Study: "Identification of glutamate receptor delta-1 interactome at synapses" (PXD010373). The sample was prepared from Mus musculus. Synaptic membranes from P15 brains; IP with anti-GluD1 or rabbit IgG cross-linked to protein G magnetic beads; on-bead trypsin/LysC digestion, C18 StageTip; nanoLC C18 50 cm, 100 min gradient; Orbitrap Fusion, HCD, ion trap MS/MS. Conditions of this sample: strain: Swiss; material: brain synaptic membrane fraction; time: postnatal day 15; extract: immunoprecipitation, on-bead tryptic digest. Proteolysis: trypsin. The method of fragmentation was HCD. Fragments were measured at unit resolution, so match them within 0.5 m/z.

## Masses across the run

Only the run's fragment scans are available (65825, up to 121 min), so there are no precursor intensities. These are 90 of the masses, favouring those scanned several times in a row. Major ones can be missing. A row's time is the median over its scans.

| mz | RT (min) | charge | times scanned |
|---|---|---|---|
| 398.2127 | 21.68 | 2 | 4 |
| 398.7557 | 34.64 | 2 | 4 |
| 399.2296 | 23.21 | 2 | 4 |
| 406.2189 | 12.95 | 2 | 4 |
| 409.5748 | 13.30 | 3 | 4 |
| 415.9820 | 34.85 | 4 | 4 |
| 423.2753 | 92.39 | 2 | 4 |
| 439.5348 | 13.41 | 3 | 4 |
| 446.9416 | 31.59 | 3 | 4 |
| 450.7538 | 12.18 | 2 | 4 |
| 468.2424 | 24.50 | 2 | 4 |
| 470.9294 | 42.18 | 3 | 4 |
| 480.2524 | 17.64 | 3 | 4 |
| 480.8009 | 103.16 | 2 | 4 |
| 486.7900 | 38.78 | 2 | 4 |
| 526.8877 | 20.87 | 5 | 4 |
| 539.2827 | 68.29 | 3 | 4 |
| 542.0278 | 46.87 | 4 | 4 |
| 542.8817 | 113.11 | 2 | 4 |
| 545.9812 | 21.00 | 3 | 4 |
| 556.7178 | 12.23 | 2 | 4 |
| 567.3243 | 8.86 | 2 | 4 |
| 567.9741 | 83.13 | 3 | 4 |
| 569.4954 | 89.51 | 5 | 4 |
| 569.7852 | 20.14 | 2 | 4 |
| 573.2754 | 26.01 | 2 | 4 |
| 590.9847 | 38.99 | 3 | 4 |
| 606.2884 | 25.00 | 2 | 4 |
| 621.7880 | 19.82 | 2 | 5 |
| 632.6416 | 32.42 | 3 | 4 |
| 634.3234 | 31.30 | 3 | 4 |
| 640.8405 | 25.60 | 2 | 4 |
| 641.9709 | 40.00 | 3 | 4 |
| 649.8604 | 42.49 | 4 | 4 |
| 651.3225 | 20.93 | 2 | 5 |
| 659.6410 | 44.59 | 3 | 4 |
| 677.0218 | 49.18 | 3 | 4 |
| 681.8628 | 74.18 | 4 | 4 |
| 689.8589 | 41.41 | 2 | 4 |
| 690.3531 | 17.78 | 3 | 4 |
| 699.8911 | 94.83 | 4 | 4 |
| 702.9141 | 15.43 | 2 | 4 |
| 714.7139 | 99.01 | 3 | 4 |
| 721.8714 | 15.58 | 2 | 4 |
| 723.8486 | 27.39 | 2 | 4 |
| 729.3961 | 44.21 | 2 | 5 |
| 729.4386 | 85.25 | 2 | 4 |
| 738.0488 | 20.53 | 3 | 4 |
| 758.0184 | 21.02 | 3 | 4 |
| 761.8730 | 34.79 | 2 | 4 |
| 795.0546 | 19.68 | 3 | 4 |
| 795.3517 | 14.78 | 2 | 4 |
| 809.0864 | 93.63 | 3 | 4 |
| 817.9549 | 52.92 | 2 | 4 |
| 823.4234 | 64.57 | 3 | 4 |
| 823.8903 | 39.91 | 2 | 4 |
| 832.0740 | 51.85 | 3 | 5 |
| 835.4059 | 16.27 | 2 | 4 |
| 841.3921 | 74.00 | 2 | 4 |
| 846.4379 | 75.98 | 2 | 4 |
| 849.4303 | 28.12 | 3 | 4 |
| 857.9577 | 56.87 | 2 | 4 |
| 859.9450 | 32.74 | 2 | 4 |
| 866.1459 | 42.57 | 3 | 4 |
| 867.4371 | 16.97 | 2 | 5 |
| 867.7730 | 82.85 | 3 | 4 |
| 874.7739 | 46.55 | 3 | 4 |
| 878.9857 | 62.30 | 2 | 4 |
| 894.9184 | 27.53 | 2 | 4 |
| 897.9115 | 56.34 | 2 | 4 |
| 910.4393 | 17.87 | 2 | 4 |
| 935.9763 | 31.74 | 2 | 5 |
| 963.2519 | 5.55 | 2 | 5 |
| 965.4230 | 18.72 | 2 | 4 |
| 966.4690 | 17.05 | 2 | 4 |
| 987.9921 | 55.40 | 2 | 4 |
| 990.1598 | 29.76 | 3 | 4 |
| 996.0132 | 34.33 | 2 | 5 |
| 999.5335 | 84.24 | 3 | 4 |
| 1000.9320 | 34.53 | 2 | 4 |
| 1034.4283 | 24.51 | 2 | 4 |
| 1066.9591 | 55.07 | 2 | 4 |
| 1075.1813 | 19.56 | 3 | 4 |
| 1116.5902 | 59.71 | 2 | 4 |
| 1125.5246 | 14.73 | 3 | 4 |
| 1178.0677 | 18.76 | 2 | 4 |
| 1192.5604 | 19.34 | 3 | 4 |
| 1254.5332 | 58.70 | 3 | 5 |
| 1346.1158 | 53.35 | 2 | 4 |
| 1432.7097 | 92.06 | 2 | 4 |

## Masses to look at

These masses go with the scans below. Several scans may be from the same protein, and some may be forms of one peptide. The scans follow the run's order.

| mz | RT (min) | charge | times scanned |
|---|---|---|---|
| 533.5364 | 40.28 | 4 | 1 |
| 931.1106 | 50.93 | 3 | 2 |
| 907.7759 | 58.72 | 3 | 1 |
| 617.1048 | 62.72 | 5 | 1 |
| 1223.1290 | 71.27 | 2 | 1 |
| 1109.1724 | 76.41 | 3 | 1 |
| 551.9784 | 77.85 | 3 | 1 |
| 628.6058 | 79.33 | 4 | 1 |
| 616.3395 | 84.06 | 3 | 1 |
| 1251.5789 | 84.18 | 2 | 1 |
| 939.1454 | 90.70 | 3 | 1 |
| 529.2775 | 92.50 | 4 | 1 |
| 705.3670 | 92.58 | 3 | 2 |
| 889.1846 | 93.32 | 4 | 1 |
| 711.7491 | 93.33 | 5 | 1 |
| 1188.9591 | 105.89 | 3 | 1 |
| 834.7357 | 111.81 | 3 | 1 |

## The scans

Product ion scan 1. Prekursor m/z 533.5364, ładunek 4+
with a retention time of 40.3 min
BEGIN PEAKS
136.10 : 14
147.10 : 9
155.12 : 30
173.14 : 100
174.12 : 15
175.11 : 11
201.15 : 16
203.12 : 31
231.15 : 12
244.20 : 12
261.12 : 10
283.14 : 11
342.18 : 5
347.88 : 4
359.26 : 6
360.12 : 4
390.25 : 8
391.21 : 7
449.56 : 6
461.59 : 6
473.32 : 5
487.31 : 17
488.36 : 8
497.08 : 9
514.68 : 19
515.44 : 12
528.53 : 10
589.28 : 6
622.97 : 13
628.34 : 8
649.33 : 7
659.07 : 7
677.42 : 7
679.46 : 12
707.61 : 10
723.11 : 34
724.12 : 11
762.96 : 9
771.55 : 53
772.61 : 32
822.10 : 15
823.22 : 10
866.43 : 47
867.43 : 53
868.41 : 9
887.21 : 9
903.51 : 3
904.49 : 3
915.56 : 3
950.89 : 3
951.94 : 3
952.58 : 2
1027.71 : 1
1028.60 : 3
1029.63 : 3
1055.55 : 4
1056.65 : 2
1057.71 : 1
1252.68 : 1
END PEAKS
Call: VMEETPSILRVPYEPSRK, probability 99%
From: Rab11 family-interacting protein 2 (Rab11fip2, G3XA57)
Marked peaks:
ion	m/z
y13(2+)	771.55
y12(2+)	723.11
a2	203.12
y13(3+)	514.68
y4	487.31
y14(2+)	822.10
imm Y	136.10
y10(2+)	622.97
y4(2+)	244.20
b2	231.15
y11(2+)	679.46
y1	147.10
b11(2+)	628.34
y3	390.25
b3-H2O	342.18
y16(2+)	950.89

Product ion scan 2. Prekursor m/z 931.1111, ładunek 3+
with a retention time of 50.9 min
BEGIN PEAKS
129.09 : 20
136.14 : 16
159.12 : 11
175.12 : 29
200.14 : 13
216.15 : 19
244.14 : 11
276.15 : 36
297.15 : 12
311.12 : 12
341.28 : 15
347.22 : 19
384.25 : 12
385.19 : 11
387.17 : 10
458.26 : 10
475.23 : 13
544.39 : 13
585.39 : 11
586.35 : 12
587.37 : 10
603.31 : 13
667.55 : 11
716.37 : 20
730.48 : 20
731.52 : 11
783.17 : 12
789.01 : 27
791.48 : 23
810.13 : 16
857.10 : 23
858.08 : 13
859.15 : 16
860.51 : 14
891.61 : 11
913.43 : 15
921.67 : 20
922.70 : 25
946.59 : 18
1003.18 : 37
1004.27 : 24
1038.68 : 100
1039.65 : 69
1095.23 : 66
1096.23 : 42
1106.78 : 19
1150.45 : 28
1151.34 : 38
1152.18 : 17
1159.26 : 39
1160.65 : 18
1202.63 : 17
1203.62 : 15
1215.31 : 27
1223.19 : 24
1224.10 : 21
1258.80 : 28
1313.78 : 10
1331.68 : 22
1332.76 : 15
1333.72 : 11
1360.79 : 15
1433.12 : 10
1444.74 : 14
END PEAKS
Call: SGMAQQIAYEMHLEQQSEGELQKR, probability 99%
From: Ral GTPase-activating protein subunit beta (Ralgapb, Q8BQZ4)
Marked peaks:
ion	m/z
y17(2+)	1038.68
y18(2+)	1095.23
y19(2+)	1159.26
y16(2+)	1003.18
b3	276.15
y1	175.12
y21(2+)	1258.80
y20(2+)	1223.19
y14(2+)	857.10
y13(2+)	791.48
y11	1331.68
y6	730.48
y15(2+)	921.67
b7	716.37
b4	347.22
y3(2+)	216.15
y8	946.59
y10	1202.63
imm Y	136.14
y10 M+1	1203.62
y11 M+1	1332.76
y12	1444.74
y4	544.39
b6	603.31
b5	475.23
b6-NH3	586.35
y6 M+1	731.52
b5-NH3	458.26

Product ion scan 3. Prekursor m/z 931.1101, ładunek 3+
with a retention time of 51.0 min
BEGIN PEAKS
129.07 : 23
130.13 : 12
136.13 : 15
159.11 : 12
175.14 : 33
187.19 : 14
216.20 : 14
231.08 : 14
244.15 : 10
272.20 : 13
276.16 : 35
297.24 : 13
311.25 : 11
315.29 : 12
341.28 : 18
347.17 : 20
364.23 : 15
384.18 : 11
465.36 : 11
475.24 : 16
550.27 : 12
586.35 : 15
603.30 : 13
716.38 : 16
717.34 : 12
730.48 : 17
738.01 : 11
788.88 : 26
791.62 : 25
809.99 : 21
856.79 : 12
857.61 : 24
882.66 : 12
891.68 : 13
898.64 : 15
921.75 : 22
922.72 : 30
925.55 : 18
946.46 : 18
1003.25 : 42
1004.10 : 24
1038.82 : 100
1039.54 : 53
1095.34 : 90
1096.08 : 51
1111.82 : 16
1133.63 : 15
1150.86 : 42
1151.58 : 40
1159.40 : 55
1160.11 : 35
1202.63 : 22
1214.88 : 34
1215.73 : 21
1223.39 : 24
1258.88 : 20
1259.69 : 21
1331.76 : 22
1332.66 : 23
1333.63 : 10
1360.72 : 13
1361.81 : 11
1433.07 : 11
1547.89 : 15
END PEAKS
The same precursor as scan 2 and at about the same time. Shared peaks include scan 2's y14(2+), y15(2+), y16(2+), y17(2+), y18(2+), y19(2+), y20(2+) and y21(2+).
Call: SGMAQQIAYEMHLEQQSEGELQKR, probability 99%
From: Ral GTPase-activating protein subunit beta (Ralgapb, Q8BQZ4)
Marked peaks:
ion	m/z
y17(2+)	1038.82
y18(2+)	1095.34
y19(2+)	1159.40
y16(2+)	1003.25
b3	276.16
y1	175.14
y13(2+)	791.62
y20(2+)	1223.39
y11 M+1	1332.66
y11	1331.76
y15(2+)	921.75
y10	1202.63
b4	347.17
y21(2+)	1258.88
y8	946.46
y6	730.48
b7	716.38
b5	475.24
b6-NH3	586.35
imm Y	136.13
y3(2+)	216.20
b6	603.30
y14(2+)	856.79

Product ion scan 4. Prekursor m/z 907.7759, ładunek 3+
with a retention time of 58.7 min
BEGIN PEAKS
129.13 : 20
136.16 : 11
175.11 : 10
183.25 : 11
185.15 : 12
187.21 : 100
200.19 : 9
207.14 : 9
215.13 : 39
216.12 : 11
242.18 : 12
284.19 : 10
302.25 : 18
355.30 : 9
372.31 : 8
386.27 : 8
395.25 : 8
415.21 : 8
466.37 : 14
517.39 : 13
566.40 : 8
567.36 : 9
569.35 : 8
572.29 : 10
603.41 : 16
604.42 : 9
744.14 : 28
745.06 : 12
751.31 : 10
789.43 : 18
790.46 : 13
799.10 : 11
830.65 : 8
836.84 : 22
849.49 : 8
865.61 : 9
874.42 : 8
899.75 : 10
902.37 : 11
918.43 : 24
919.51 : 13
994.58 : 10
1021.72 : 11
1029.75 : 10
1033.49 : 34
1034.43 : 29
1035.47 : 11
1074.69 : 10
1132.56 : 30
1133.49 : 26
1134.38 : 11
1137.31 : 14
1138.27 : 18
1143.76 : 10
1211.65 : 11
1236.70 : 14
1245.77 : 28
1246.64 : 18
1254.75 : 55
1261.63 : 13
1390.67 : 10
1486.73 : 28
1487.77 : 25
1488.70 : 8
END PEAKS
Call: TLSFDTSKLNQPGSIVDEGEHSFGR, probability 99%
From: Rab11 family-interacting protein 2 (Rab11fip2, G3XA57)
Marked peaks:
ion	m/z
a2	187.21
b2	215.13
y9	1033.49
y10	1132.56
y9 M+1	1034.43
b23(2+) or y11	1245.77
y14(2+)	744.14
y14	1486.73
y10 M+1	1133.49
y14 M+1	1487.77
y8	918.43
b3	302.25
y7	789.43
y5	603.41
y4	466.37
y21(2+)	1137.31
b23-H2O(2+)	1236.70
y9(2+)	517.39
y8 M+1	919.51
y15-H2O(2+)	799.10
b3-H2O	284.19
y1	175.11
y5 M+1	604.42
y24(3+)	874.42
y7(2+)	395.25

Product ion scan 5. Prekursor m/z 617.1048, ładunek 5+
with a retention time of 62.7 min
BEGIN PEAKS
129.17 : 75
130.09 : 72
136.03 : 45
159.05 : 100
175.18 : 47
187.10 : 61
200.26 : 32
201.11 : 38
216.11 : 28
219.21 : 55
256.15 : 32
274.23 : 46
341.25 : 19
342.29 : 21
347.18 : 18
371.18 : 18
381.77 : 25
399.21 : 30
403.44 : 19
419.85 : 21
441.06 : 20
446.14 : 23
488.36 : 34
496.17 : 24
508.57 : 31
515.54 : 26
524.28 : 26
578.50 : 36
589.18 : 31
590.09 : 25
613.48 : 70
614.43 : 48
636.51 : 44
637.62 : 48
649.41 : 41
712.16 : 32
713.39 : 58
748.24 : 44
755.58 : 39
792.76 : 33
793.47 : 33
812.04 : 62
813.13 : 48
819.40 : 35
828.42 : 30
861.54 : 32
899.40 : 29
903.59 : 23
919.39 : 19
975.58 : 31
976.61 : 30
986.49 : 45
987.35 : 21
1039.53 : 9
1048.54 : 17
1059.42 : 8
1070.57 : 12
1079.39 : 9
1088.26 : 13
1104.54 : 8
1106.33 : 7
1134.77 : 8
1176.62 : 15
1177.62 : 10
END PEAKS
Call: KKNPFEESSEPWDSSMNLFSKPIEVR, probability 99%
From: Rab11 family-interacting protein 2 (Rab11fip2, G3XA57)
Marked peaks:
ion	m/z
imm W	159.05
b2(2+)	129.17
y5	613.48
y14(2+)	812.04
b11(2+)	637.62
y1	175.18
y2	274.23
y8(2+)	488.36
y2-H2O	256.15
y8	975.58
y7	828.42
b9(2+)	524.28
y3	403.44
b3 or y6(2+)	371.18
b10	1176.62
y9-H2O	1070.57
b10 M+1	1177.62

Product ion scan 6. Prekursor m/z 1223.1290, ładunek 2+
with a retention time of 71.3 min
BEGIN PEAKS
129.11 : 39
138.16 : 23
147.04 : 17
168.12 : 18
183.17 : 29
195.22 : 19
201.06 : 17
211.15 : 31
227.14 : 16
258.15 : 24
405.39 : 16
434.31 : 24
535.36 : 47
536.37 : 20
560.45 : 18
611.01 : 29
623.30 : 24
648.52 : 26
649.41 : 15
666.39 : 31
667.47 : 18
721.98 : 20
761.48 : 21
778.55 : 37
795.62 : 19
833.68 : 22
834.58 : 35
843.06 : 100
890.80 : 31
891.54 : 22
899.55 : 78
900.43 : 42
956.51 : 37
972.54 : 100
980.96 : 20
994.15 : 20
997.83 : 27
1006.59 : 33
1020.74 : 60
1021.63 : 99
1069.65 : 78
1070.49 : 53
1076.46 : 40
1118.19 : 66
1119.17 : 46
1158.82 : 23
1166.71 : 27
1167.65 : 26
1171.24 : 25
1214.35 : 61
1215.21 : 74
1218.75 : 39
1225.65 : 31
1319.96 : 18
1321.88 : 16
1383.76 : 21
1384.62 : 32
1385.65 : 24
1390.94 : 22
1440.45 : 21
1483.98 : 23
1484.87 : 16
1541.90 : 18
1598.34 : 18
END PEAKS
Call: EIHQDWANREYIEIITSSIK, probability 99%
From: Protein BRICK1 (Brk1, Q91VR8)
Marked peaks:
ion	m/z
b13(2+)	843.06
b14(2+)	899.55
precursor-H2O(2+)	1214.35
y5	535.36
y1-H2O	129.11
b12(2+)	778.55
b16(2+)	1006.59
y10	1166.71
y6 or y11(2+)	648.52
y4	434.31
b5	623.30
y19(2+)	1158.82
y7	761.48
y5 M+1	536.37
b11(2+)	721.98
y1	147.04

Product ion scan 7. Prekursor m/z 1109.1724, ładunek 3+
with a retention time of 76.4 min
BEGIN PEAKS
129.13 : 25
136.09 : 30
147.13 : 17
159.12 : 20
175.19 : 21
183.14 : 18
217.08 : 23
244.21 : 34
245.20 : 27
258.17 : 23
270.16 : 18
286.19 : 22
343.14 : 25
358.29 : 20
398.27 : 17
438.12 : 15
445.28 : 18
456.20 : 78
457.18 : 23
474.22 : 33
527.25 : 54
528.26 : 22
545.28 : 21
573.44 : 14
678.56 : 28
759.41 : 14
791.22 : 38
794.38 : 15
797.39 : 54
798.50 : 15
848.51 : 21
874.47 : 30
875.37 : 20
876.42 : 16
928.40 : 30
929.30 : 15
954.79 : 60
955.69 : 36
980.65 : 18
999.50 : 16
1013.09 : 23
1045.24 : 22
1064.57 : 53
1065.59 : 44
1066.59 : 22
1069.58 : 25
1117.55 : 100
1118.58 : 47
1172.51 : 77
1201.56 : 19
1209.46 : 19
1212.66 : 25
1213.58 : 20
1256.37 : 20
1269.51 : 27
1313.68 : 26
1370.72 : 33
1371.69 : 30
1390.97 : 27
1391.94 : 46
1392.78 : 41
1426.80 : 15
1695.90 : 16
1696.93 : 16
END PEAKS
Call: (ac)-AGSDTAPFLSQADDPDDGPAPGHPGLPGPMGNPK, probability 99%
From: Protein spinster homolog 1 (Spns1, Q8R0G7)
Marked peaks:
ion	m/z
b11	1117.55
b5-H2O	456.20
y20(2+)	954.79
y8	797.39
b6-H2O	527.25
y11	1064.57
b11 M+1	1118.58
y11 M+1	1065.59
y17(2+)	791.22
y2	244.21
b5	474.22
a9	874.47
y14(2+)	678.56
y26(2+)	1269.51
b29(2+) or y28(2+)	1390.97
b27(2+)	1313.68
y1-H2O	129.13
y22(2+)	1069.58
y25(2+)	1212.66
b5-H2O M+1	457.18
b3	258.17
y18(2+)	848.51
b6	545.28
y3	358.29
y12	1201.56
y1	147.13
y4-NH3	398.27
y18	1695.90
y18 M+1	1696.93
y8 M+1	798.50
y15	1426.80

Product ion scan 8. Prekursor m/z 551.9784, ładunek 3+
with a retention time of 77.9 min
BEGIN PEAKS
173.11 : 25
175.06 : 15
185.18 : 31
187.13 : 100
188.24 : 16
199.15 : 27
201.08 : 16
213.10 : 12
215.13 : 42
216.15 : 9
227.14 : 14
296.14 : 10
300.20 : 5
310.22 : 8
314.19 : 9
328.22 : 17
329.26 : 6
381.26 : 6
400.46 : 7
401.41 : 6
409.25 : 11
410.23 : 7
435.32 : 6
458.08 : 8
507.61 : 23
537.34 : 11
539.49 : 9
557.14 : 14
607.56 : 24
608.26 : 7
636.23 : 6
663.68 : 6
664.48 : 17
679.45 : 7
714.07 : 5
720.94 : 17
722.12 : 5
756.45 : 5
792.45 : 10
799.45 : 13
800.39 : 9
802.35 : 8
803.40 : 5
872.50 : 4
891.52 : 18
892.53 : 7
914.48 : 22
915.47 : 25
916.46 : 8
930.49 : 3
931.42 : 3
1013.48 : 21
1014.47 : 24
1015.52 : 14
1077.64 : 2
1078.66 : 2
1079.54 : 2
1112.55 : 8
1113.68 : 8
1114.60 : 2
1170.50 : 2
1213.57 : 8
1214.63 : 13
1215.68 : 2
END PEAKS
Call: TLLLTVVDFDKFSR, probability 99%
From: Synaptotagmin-17 (Syt17, Q920M7)
Marked peaks:
ion	m/z
a2	187.13
b2	215.13
y10(2+)	607.56
y8(2+)	507.61
y7	914.48
y8	1013.48
b3	328.22
y1	175.06
y9(2+)	557.14
y6	799.45
y3	409.25
y4	537.34
y7(2+)	458.08
b3-H2O	310.22
y9	1112.55
y10	1213.57
a3	300.20

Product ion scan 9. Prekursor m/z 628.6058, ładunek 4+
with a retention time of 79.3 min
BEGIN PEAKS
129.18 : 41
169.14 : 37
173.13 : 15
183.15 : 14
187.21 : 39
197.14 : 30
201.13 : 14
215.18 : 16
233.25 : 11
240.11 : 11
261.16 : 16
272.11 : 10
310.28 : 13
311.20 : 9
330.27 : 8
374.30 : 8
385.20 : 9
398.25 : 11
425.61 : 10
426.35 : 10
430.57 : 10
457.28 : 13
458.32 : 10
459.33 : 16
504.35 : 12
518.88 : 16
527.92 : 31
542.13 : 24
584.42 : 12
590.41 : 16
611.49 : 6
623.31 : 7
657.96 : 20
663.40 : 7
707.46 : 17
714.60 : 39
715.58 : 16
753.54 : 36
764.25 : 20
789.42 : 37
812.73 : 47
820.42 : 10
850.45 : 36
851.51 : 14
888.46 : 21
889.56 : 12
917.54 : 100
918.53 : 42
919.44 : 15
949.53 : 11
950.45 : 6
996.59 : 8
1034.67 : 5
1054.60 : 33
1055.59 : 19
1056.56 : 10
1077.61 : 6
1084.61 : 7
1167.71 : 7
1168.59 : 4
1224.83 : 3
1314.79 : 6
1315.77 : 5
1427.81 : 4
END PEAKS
Call: STTLEKEVPVIFIHPLNTGLFR, probability 99%
From: Ral GTPase-activating protein subunit beta (Ralgapb, Q8BQZ4)
Marked peaks:
ion	m/z
y8	917.54
y14(2+)	812.73
y8 M+1	918.53
y12(2+)	714.60
b7	789.42
y9	1054.60
y9(2+)	527.92
y14(3+)	542.13
b8	888.46
y11(2+)	657.96
y13(2+)	764.25
y9 M+1	1055.59
y6	707.46
b11-H2O(2+)	590.41
y8(2+)	459.33
y10(2+)	584.42
b8 M+1	889.56
b3-H2O	272.11
y7	820.42
b4-H2O	385.20
y10	1167.71
b10	1084.61
y11	1314.79
y11 M+1	1315.77
y10 M+1	1168.59
y12	1427.81

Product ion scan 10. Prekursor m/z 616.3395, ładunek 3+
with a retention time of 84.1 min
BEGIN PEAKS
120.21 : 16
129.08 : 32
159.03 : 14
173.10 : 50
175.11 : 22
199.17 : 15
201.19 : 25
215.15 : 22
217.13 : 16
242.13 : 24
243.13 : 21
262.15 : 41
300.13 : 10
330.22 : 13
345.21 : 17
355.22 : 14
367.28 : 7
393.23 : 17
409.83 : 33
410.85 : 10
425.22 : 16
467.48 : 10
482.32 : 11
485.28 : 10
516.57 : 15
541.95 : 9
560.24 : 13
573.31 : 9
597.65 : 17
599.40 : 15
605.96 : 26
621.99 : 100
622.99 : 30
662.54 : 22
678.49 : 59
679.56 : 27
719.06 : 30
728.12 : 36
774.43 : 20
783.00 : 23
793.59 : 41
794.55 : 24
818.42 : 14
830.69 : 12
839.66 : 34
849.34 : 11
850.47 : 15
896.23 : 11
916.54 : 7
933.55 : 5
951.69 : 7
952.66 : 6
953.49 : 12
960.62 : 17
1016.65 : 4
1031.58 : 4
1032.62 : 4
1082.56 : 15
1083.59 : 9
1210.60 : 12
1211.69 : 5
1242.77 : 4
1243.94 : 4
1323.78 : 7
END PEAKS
Call: FNMVIPLVDGMIVSRR, probability 99%
From: Ral GTPase-activating protein subunit beta (Ralgapb, Q8BQZ4)
Marked peaks:
ion	m/z
y11(2+)	621.99
y12(2+)	678.49
y14(2+)	793.59
b2	262.15
y13(2+)	728.12
y7(2+)	409.83
y13-H2O(2+)	719.06
y1	175.11
y9(3+)	345.21
b3	393.23
imm F	120.21
y15(2+)	850.47
y7	818.42
y8(2+)	467.48
y10(2+)	573.31
y8-NH3	916.54
y8	933.55
y11	1242.77

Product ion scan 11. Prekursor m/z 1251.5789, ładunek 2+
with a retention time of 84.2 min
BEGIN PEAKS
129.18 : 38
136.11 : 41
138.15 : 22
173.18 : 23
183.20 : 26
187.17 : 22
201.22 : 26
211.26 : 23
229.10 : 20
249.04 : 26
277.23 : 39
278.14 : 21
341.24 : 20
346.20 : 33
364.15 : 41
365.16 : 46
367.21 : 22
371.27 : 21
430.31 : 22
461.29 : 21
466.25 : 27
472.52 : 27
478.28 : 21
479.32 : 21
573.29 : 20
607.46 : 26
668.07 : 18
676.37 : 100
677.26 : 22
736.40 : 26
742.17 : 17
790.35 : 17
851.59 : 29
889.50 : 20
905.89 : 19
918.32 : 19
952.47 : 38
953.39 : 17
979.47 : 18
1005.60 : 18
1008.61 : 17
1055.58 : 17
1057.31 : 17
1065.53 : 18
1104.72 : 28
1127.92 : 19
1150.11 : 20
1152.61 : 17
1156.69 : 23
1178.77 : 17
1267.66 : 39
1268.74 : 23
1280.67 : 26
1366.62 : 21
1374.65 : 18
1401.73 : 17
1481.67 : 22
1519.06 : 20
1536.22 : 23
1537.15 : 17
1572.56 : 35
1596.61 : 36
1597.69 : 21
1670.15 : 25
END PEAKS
Call: LYSLDSNLDDVDSLTDEEIMSK, probability 99%
From: Synaptotagmin-17 (Syt17, Q920M7)
Marked peaks:
ion	m/z
y3	365.16
imm Y	136.11
b3	364.15
b2	277.23
y11	1267.66
y1-H2O	129.18
y8	952.47
y14	1596.61
b3-H2O	346.20
y7	851.59
y20-H2O(2+)	1104.72
y6	736.40
a2	249.04
y5	607.46
y11 M+1	1268.74
y13	1481.67
y12	1366.62
y14 M+1	1597.69
y4-NH3	461.29
y4	478.28
b8-NH3	889.50
y9	1065.53
y10	1152.61
y8 M+1	953.39

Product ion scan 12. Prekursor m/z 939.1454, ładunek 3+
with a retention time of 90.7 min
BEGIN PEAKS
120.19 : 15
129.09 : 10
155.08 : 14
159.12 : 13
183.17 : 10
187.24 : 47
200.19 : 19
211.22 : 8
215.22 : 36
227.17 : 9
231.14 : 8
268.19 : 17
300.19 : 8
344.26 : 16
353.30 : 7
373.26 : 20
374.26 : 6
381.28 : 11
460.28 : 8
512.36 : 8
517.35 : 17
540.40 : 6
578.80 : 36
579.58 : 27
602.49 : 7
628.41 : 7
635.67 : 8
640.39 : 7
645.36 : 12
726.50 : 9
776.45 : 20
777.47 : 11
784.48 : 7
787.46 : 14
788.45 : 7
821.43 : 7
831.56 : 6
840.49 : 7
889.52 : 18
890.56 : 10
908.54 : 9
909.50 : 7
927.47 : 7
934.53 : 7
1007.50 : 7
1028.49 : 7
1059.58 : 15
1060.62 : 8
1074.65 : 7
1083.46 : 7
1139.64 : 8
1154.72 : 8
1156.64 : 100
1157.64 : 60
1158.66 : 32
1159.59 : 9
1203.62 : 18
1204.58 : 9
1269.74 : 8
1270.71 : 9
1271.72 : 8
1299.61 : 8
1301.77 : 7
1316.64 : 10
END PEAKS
Call: TLEPVWKEEASFELPGLLMQGSPEK, probability 99%
From: Rab11 family-interacting protein 2 (Rab11fip2, G3XA57)
Marked peaks:
ion	m/z
y11	1156.64
y11 M+1	1157.64
a2	187.24
y11(2+)	578.80
b2	215.22
y3	373.26
y7	776.45
y8	889.52
y5	517.35
b3	344.26
y10	1059.58
imm F	120.19
imm W	159.12
y6	645.36
y7 M+1	777.47
y1-H2O	129.09
y8 M+1	890.56
b11 or b23(2+)	1270.71
b6	726.50
y10 M+1	1060.62
y11-NH3	1139.64
y12(2+)	635.67
y4	460.28
a5	512.36
y12	1269.74
b14-H2O(2+)	821.43
y6-NH3	628.41
y3 M+1	374.26
b5	540.40

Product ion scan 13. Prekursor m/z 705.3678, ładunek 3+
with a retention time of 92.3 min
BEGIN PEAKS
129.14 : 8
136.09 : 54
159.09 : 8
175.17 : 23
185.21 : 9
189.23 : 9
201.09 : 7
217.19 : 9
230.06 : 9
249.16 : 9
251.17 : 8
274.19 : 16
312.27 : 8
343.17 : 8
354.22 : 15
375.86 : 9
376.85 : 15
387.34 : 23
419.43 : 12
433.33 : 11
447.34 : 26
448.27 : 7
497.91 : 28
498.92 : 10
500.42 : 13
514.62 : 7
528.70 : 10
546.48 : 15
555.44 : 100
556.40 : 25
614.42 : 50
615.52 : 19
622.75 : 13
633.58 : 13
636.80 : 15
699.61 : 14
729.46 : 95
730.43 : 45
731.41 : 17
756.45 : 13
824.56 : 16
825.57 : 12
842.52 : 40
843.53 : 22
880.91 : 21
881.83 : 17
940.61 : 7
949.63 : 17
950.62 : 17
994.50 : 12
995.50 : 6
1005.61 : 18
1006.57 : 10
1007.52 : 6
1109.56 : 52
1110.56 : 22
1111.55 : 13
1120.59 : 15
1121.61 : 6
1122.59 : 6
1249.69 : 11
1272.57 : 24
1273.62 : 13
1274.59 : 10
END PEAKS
Call: DTHIRELEDYIDNLLVR, probability 99%
From: Rab11 family-interacting protein 2 (Rab11fip2, G3XA57)
Marked peaks:
ion	m/z
b9(2+)	555.44
y6	729.46
imm Y	136.09
b9	1109.56
y5	614.42
y6 M+1	730.43
y7	842.52
b8(2+)	497.91
b10	1272.57
y1	175.17
y3	387.34
b9 M+1	1110.56
y7 M+1	843.53
y14(2+)	880.91
y5 M+1	615.52
y8	1005.61
y15(2+)	949.63
y2	274.19
y13(2+) or y7-H2O	824.56
y9	1120.59
b3	354.22
b9-H2O(2+)	546.48
b10(2+)	636.80
b6(2+)	376.85
precursor-H2O(3+)	699.61
b10 M+1	1273.62
y15(3+)	633.58
y4	500.42
b8	994.50
b7(2+)	433.33
y10	1249.69
y8 M+1	1006.57
b2	217.19
b5(2+)	312.27
y4(2+)	251.17
y15-H2O(2+)	940.61
y9 M+1	1121.61
b8 M+1	995.50

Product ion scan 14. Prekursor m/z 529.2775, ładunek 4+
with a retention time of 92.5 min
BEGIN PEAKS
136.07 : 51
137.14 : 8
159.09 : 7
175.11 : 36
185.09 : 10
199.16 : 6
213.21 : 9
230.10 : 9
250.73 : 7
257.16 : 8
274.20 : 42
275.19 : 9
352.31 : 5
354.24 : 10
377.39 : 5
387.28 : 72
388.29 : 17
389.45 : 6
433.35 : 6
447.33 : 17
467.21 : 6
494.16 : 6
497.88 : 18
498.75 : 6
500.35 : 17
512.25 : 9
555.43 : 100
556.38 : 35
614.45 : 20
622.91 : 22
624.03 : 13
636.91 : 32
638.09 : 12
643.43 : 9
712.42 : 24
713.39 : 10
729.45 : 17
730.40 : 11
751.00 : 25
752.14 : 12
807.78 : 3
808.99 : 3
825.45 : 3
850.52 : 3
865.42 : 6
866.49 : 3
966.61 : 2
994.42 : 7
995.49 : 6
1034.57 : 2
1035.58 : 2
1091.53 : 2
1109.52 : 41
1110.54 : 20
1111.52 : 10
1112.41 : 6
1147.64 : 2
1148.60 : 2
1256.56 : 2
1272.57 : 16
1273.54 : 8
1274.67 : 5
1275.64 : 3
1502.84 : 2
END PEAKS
Same neutral mass as scan 13, in a different charge state and at about the same time. Shared peaks include that scan's b10(2+), y1, y2, y3, y4, y4(2+), y5 and y6.
Call: DTHIRELEDYIDNLLVR, probability 99%
From: Rab11 family-interacting protein 2 (Rab11fip2, G3XA57)
Marked peaks:
ion	m/z
b9(2+)	555.43
y3	387.28
imm Y	136.07
y2	274.20
b9	1109.52
y1	175.11
b10(2+)	636.91
b12(2+)	751.00
y6-NH3	712.42
y5	614.45
b9 M+1	1110.54
b8(2+)	497.88
y3 M+1	388.29
y4	500.35
y6	729.45
b10	1272.57
y6-NH3 M+1	713.39
b3	354.24
b10 M+1	1273.54
y2-NH3	257.16
y4(2+)	250.73
b8	994.42
b4	467.21
b7(2+)	433.35
b7	865.42
b2-H2O	199.16
b7 M+1	866.49
b13(2+)	807.78
y7-NH3	825.45
b9-H2O	1091.53

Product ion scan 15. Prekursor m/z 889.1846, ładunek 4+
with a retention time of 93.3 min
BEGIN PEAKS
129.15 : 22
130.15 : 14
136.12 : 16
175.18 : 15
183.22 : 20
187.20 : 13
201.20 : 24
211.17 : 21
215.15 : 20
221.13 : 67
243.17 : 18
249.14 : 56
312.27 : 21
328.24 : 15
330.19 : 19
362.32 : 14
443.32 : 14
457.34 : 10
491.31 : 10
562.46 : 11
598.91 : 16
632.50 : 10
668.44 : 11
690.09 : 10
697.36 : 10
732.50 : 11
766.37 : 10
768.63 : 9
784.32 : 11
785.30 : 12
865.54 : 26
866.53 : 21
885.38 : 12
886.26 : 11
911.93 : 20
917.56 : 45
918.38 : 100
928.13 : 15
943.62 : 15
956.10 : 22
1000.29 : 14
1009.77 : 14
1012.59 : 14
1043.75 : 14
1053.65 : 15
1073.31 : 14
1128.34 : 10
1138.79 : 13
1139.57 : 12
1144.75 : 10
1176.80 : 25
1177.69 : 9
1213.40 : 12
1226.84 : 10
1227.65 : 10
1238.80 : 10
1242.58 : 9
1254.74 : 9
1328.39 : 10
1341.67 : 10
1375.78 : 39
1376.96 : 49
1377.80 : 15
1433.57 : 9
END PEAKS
Call: TFLEAELPDDFTAHLFMSFSNKFPHSSPNVK, probability 90%
From: Diacylglycerol kinase beta (Dgkb, Q6NS52)
Marked peaks:
ion	m/z
y16-H2O(2+)	918.38
a2	221.13
b2	249.14
y24(3+)	917.56
y24(2+)	1375.78
y8	865.54
y1-H2O	129.15
y9	1012.59
b3	362.32
y20(2+)	1138.79
b5	562.46
y4	457.34
y12	1341.67
b4	491.31
y7	768.63
y11	1254.74

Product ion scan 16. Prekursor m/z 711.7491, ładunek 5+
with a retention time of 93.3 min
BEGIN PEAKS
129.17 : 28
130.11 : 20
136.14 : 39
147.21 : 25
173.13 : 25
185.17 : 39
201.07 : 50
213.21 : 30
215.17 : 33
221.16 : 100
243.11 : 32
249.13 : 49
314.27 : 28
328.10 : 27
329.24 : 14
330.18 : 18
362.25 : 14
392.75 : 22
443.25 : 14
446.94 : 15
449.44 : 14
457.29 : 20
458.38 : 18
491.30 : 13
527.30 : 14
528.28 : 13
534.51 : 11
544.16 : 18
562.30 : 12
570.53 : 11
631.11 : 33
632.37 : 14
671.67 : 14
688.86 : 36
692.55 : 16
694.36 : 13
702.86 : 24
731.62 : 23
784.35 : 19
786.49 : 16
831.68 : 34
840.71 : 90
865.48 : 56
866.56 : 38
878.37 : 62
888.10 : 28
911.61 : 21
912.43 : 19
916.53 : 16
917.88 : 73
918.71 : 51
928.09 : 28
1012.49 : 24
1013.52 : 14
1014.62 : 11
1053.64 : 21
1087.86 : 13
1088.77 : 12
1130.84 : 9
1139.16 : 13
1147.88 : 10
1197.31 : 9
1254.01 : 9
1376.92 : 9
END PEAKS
Call: TFLEAELPDDFTAHLFMSFSNKFPHSSPNVK via the M+1 peak, probability 80% / TFLEAELPDDFTAHLFMSFSNKFPHSSPN(deam)VK, probability 5% / TFLEAELPDDFTAHLFMSFSN(deam)KFPHSSPNVK, probability 5%
The extra dalton could be deamidation or an isotope peak.
From: Diacylglycerol kinase beta (Dgkb, Q6NS52)
Marked peaks, assuming the first:
ion	m/z
a2	221.16
y24(3+)	917.88
y8	865.48
b2	249.13
y8 M+1	866.56
y6	631.11
y1-H2O	129.17
y1	147.21
y9	1012.49
y4	457.29
y5 or b5-H2O	544.16
b7-H2O	786.49
y12(2+)	671.67
y9 M+1	1013.52
b3	362.25
y5-NH3	527.30
y19(2+)	1087.86
b4	491.30
b5	562.30

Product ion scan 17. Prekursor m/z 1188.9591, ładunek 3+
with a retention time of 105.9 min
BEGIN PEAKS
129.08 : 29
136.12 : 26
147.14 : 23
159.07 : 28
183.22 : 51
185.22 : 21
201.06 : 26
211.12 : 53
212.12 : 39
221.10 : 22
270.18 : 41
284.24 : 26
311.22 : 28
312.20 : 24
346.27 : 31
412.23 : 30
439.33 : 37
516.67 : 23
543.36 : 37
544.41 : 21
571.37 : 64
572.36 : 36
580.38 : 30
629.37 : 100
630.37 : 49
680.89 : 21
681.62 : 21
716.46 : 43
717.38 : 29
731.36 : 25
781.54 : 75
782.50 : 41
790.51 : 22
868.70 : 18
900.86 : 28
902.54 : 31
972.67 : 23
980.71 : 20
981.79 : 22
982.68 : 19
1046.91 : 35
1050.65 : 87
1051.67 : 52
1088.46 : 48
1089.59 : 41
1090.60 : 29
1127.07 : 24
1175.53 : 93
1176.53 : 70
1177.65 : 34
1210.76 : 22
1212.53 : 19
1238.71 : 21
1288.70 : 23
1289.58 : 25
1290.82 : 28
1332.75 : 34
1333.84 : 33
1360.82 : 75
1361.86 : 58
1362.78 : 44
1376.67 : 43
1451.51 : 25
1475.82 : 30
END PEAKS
Call: RITTVPLPTAPNVPIIDYEVSISGEWSPWQAK, probability 99%
From: Cytoplasmic dynein 1 heavy chain 1 (Dync1h1, Q9JHU4)
Marked peaks:
ion	m/z
y5	629.37
y10	1175.53
b10	1050.65
b7	781.54
b13	1360.82
y10 M+1	1176.53
b5	571.37
b13 M+1	1361.86
b10 M+1	1051.67
y5 M+1	630.37
y9	1088.46
y6	716.46
y9 M+1	1089.59
b2	270.18
b7 M+1	782.50
y3	346.27
y7	902.54
y1-H2O or a1	129.08
imm W	159.07
y2-NH3	201.06
imm Y	136.12
y1	147.14
y11	1288.70
b18-H2O(2+)	972.67
b18(2+)	981.79
b13(2+)	680.89

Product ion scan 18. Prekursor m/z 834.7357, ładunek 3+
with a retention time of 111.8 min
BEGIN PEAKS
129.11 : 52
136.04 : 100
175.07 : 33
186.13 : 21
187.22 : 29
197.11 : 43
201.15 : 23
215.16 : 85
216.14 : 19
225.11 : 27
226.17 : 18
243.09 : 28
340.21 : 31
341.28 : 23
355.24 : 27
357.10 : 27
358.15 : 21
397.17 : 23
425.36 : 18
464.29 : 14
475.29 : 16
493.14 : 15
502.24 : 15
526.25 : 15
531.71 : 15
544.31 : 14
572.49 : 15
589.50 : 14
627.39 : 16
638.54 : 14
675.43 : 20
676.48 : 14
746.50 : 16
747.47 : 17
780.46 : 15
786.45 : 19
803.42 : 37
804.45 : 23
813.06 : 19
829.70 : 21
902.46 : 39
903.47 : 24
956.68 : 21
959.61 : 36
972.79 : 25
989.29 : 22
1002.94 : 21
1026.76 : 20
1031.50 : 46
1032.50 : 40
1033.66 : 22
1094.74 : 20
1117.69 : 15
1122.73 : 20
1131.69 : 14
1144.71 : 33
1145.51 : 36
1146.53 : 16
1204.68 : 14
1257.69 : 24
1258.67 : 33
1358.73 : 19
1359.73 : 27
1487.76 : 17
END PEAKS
Call: EIDYANYFQTLIEVQAEYHR, probability 99%
From: Rho GTPase-activating protein 44 (Arhgap44, Q5SSM3)
Marked peaks:
ion	m/z
imm Y	136.04
a2	215.16
y8	1031.50
y7	902.46
y6	803.42
y1	175.07
y9	1144.71
b3-H2O	340.21
b2	243.09
b2-H2O	225.11
y7 M+1	903.47
y10	1257.69
y6 M+1	804.45
y5	675.43
y11 or b11	1358.73
y3	475.29

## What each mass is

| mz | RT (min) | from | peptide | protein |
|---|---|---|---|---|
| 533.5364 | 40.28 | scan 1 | VMEETPSILRVPYEPSRK | Rab11fip2 |
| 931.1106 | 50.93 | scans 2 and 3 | SGMAQQIAYEMHLEQQSEGELQKR | Ralgapb |
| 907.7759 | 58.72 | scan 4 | TLSFDTSKLNQPGSIVDEGEHSFGR | Rab11fip2 |
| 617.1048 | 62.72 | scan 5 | KKNPFEESSEPWDSSMNLFSKPIEVR | Rab11fip2 |
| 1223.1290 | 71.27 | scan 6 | EIHQDWANREYIEIITSSIK | Brk1 |
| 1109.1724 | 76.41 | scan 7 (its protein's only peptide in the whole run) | (ac)-AGSDTAPFLSQADDPDDGPAPGHPGLPGPMGNPK | Spns1 (rests on one peptide) |
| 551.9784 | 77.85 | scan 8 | TLLLTVVDFDKFSR | Syt17 |
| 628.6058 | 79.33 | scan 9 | STTLEKEVPVIFIHPLNTGLFR | Ralgapb |
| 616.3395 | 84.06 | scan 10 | FNMVIPLVDGMIVSRR | Ralgapb |
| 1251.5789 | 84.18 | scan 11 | LYSLDSNLDDVDSLTDEEIMSK | Syt17 |
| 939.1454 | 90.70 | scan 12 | TLEPVWKEEASFELPGLLMQGSPEK | Rab11fip2 |
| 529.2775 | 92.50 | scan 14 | DTHIRELEDYIDNLLVR | Rab11fip2 |
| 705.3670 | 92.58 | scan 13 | DTHIRELEDYIDNLLVR | Rab11fip2 |
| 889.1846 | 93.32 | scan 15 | TFLEAELPDDFTAHLFMSFSNKFPHSSPNVK | Dgkb |
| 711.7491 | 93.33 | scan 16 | TFLEAELPDDFTAHLFMSFSNKFPHSSPNVK via the M+1 peak (uncertain) | Dgkb |
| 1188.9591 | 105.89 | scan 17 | RITTVPLPTAPNVPIIDYEVSISGEWSPWQAK | Dync1h1 |
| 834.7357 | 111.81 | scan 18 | EIDYANYFQTLIEVQAEYHR | Arhgap44 |

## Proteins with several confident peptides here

- Scans 1, 4, 5, 12, 13 and 14: 5 peptides of Rab11 family-interacting protein 2 (Rab11fip2, G3XA57). These scans cover residues 55-79, 275-299, 321-346 and 471-505 of its 512 residues.
- Scans 2, 3, 9 and 10: 3 peptides of Ral GTPase-activating protein subunit beta (Ralgapb, Q8BQZ4). These scans cover residues 1053-1076, 1372-1393 and 1403-1418 of its 1484 residues.
- Scans 8 and 11: 2 peptides of Synaptotagmin-17 (Syt17, Q920M7). These scans cover residues 157-178 and 269-282 of its 470 residues.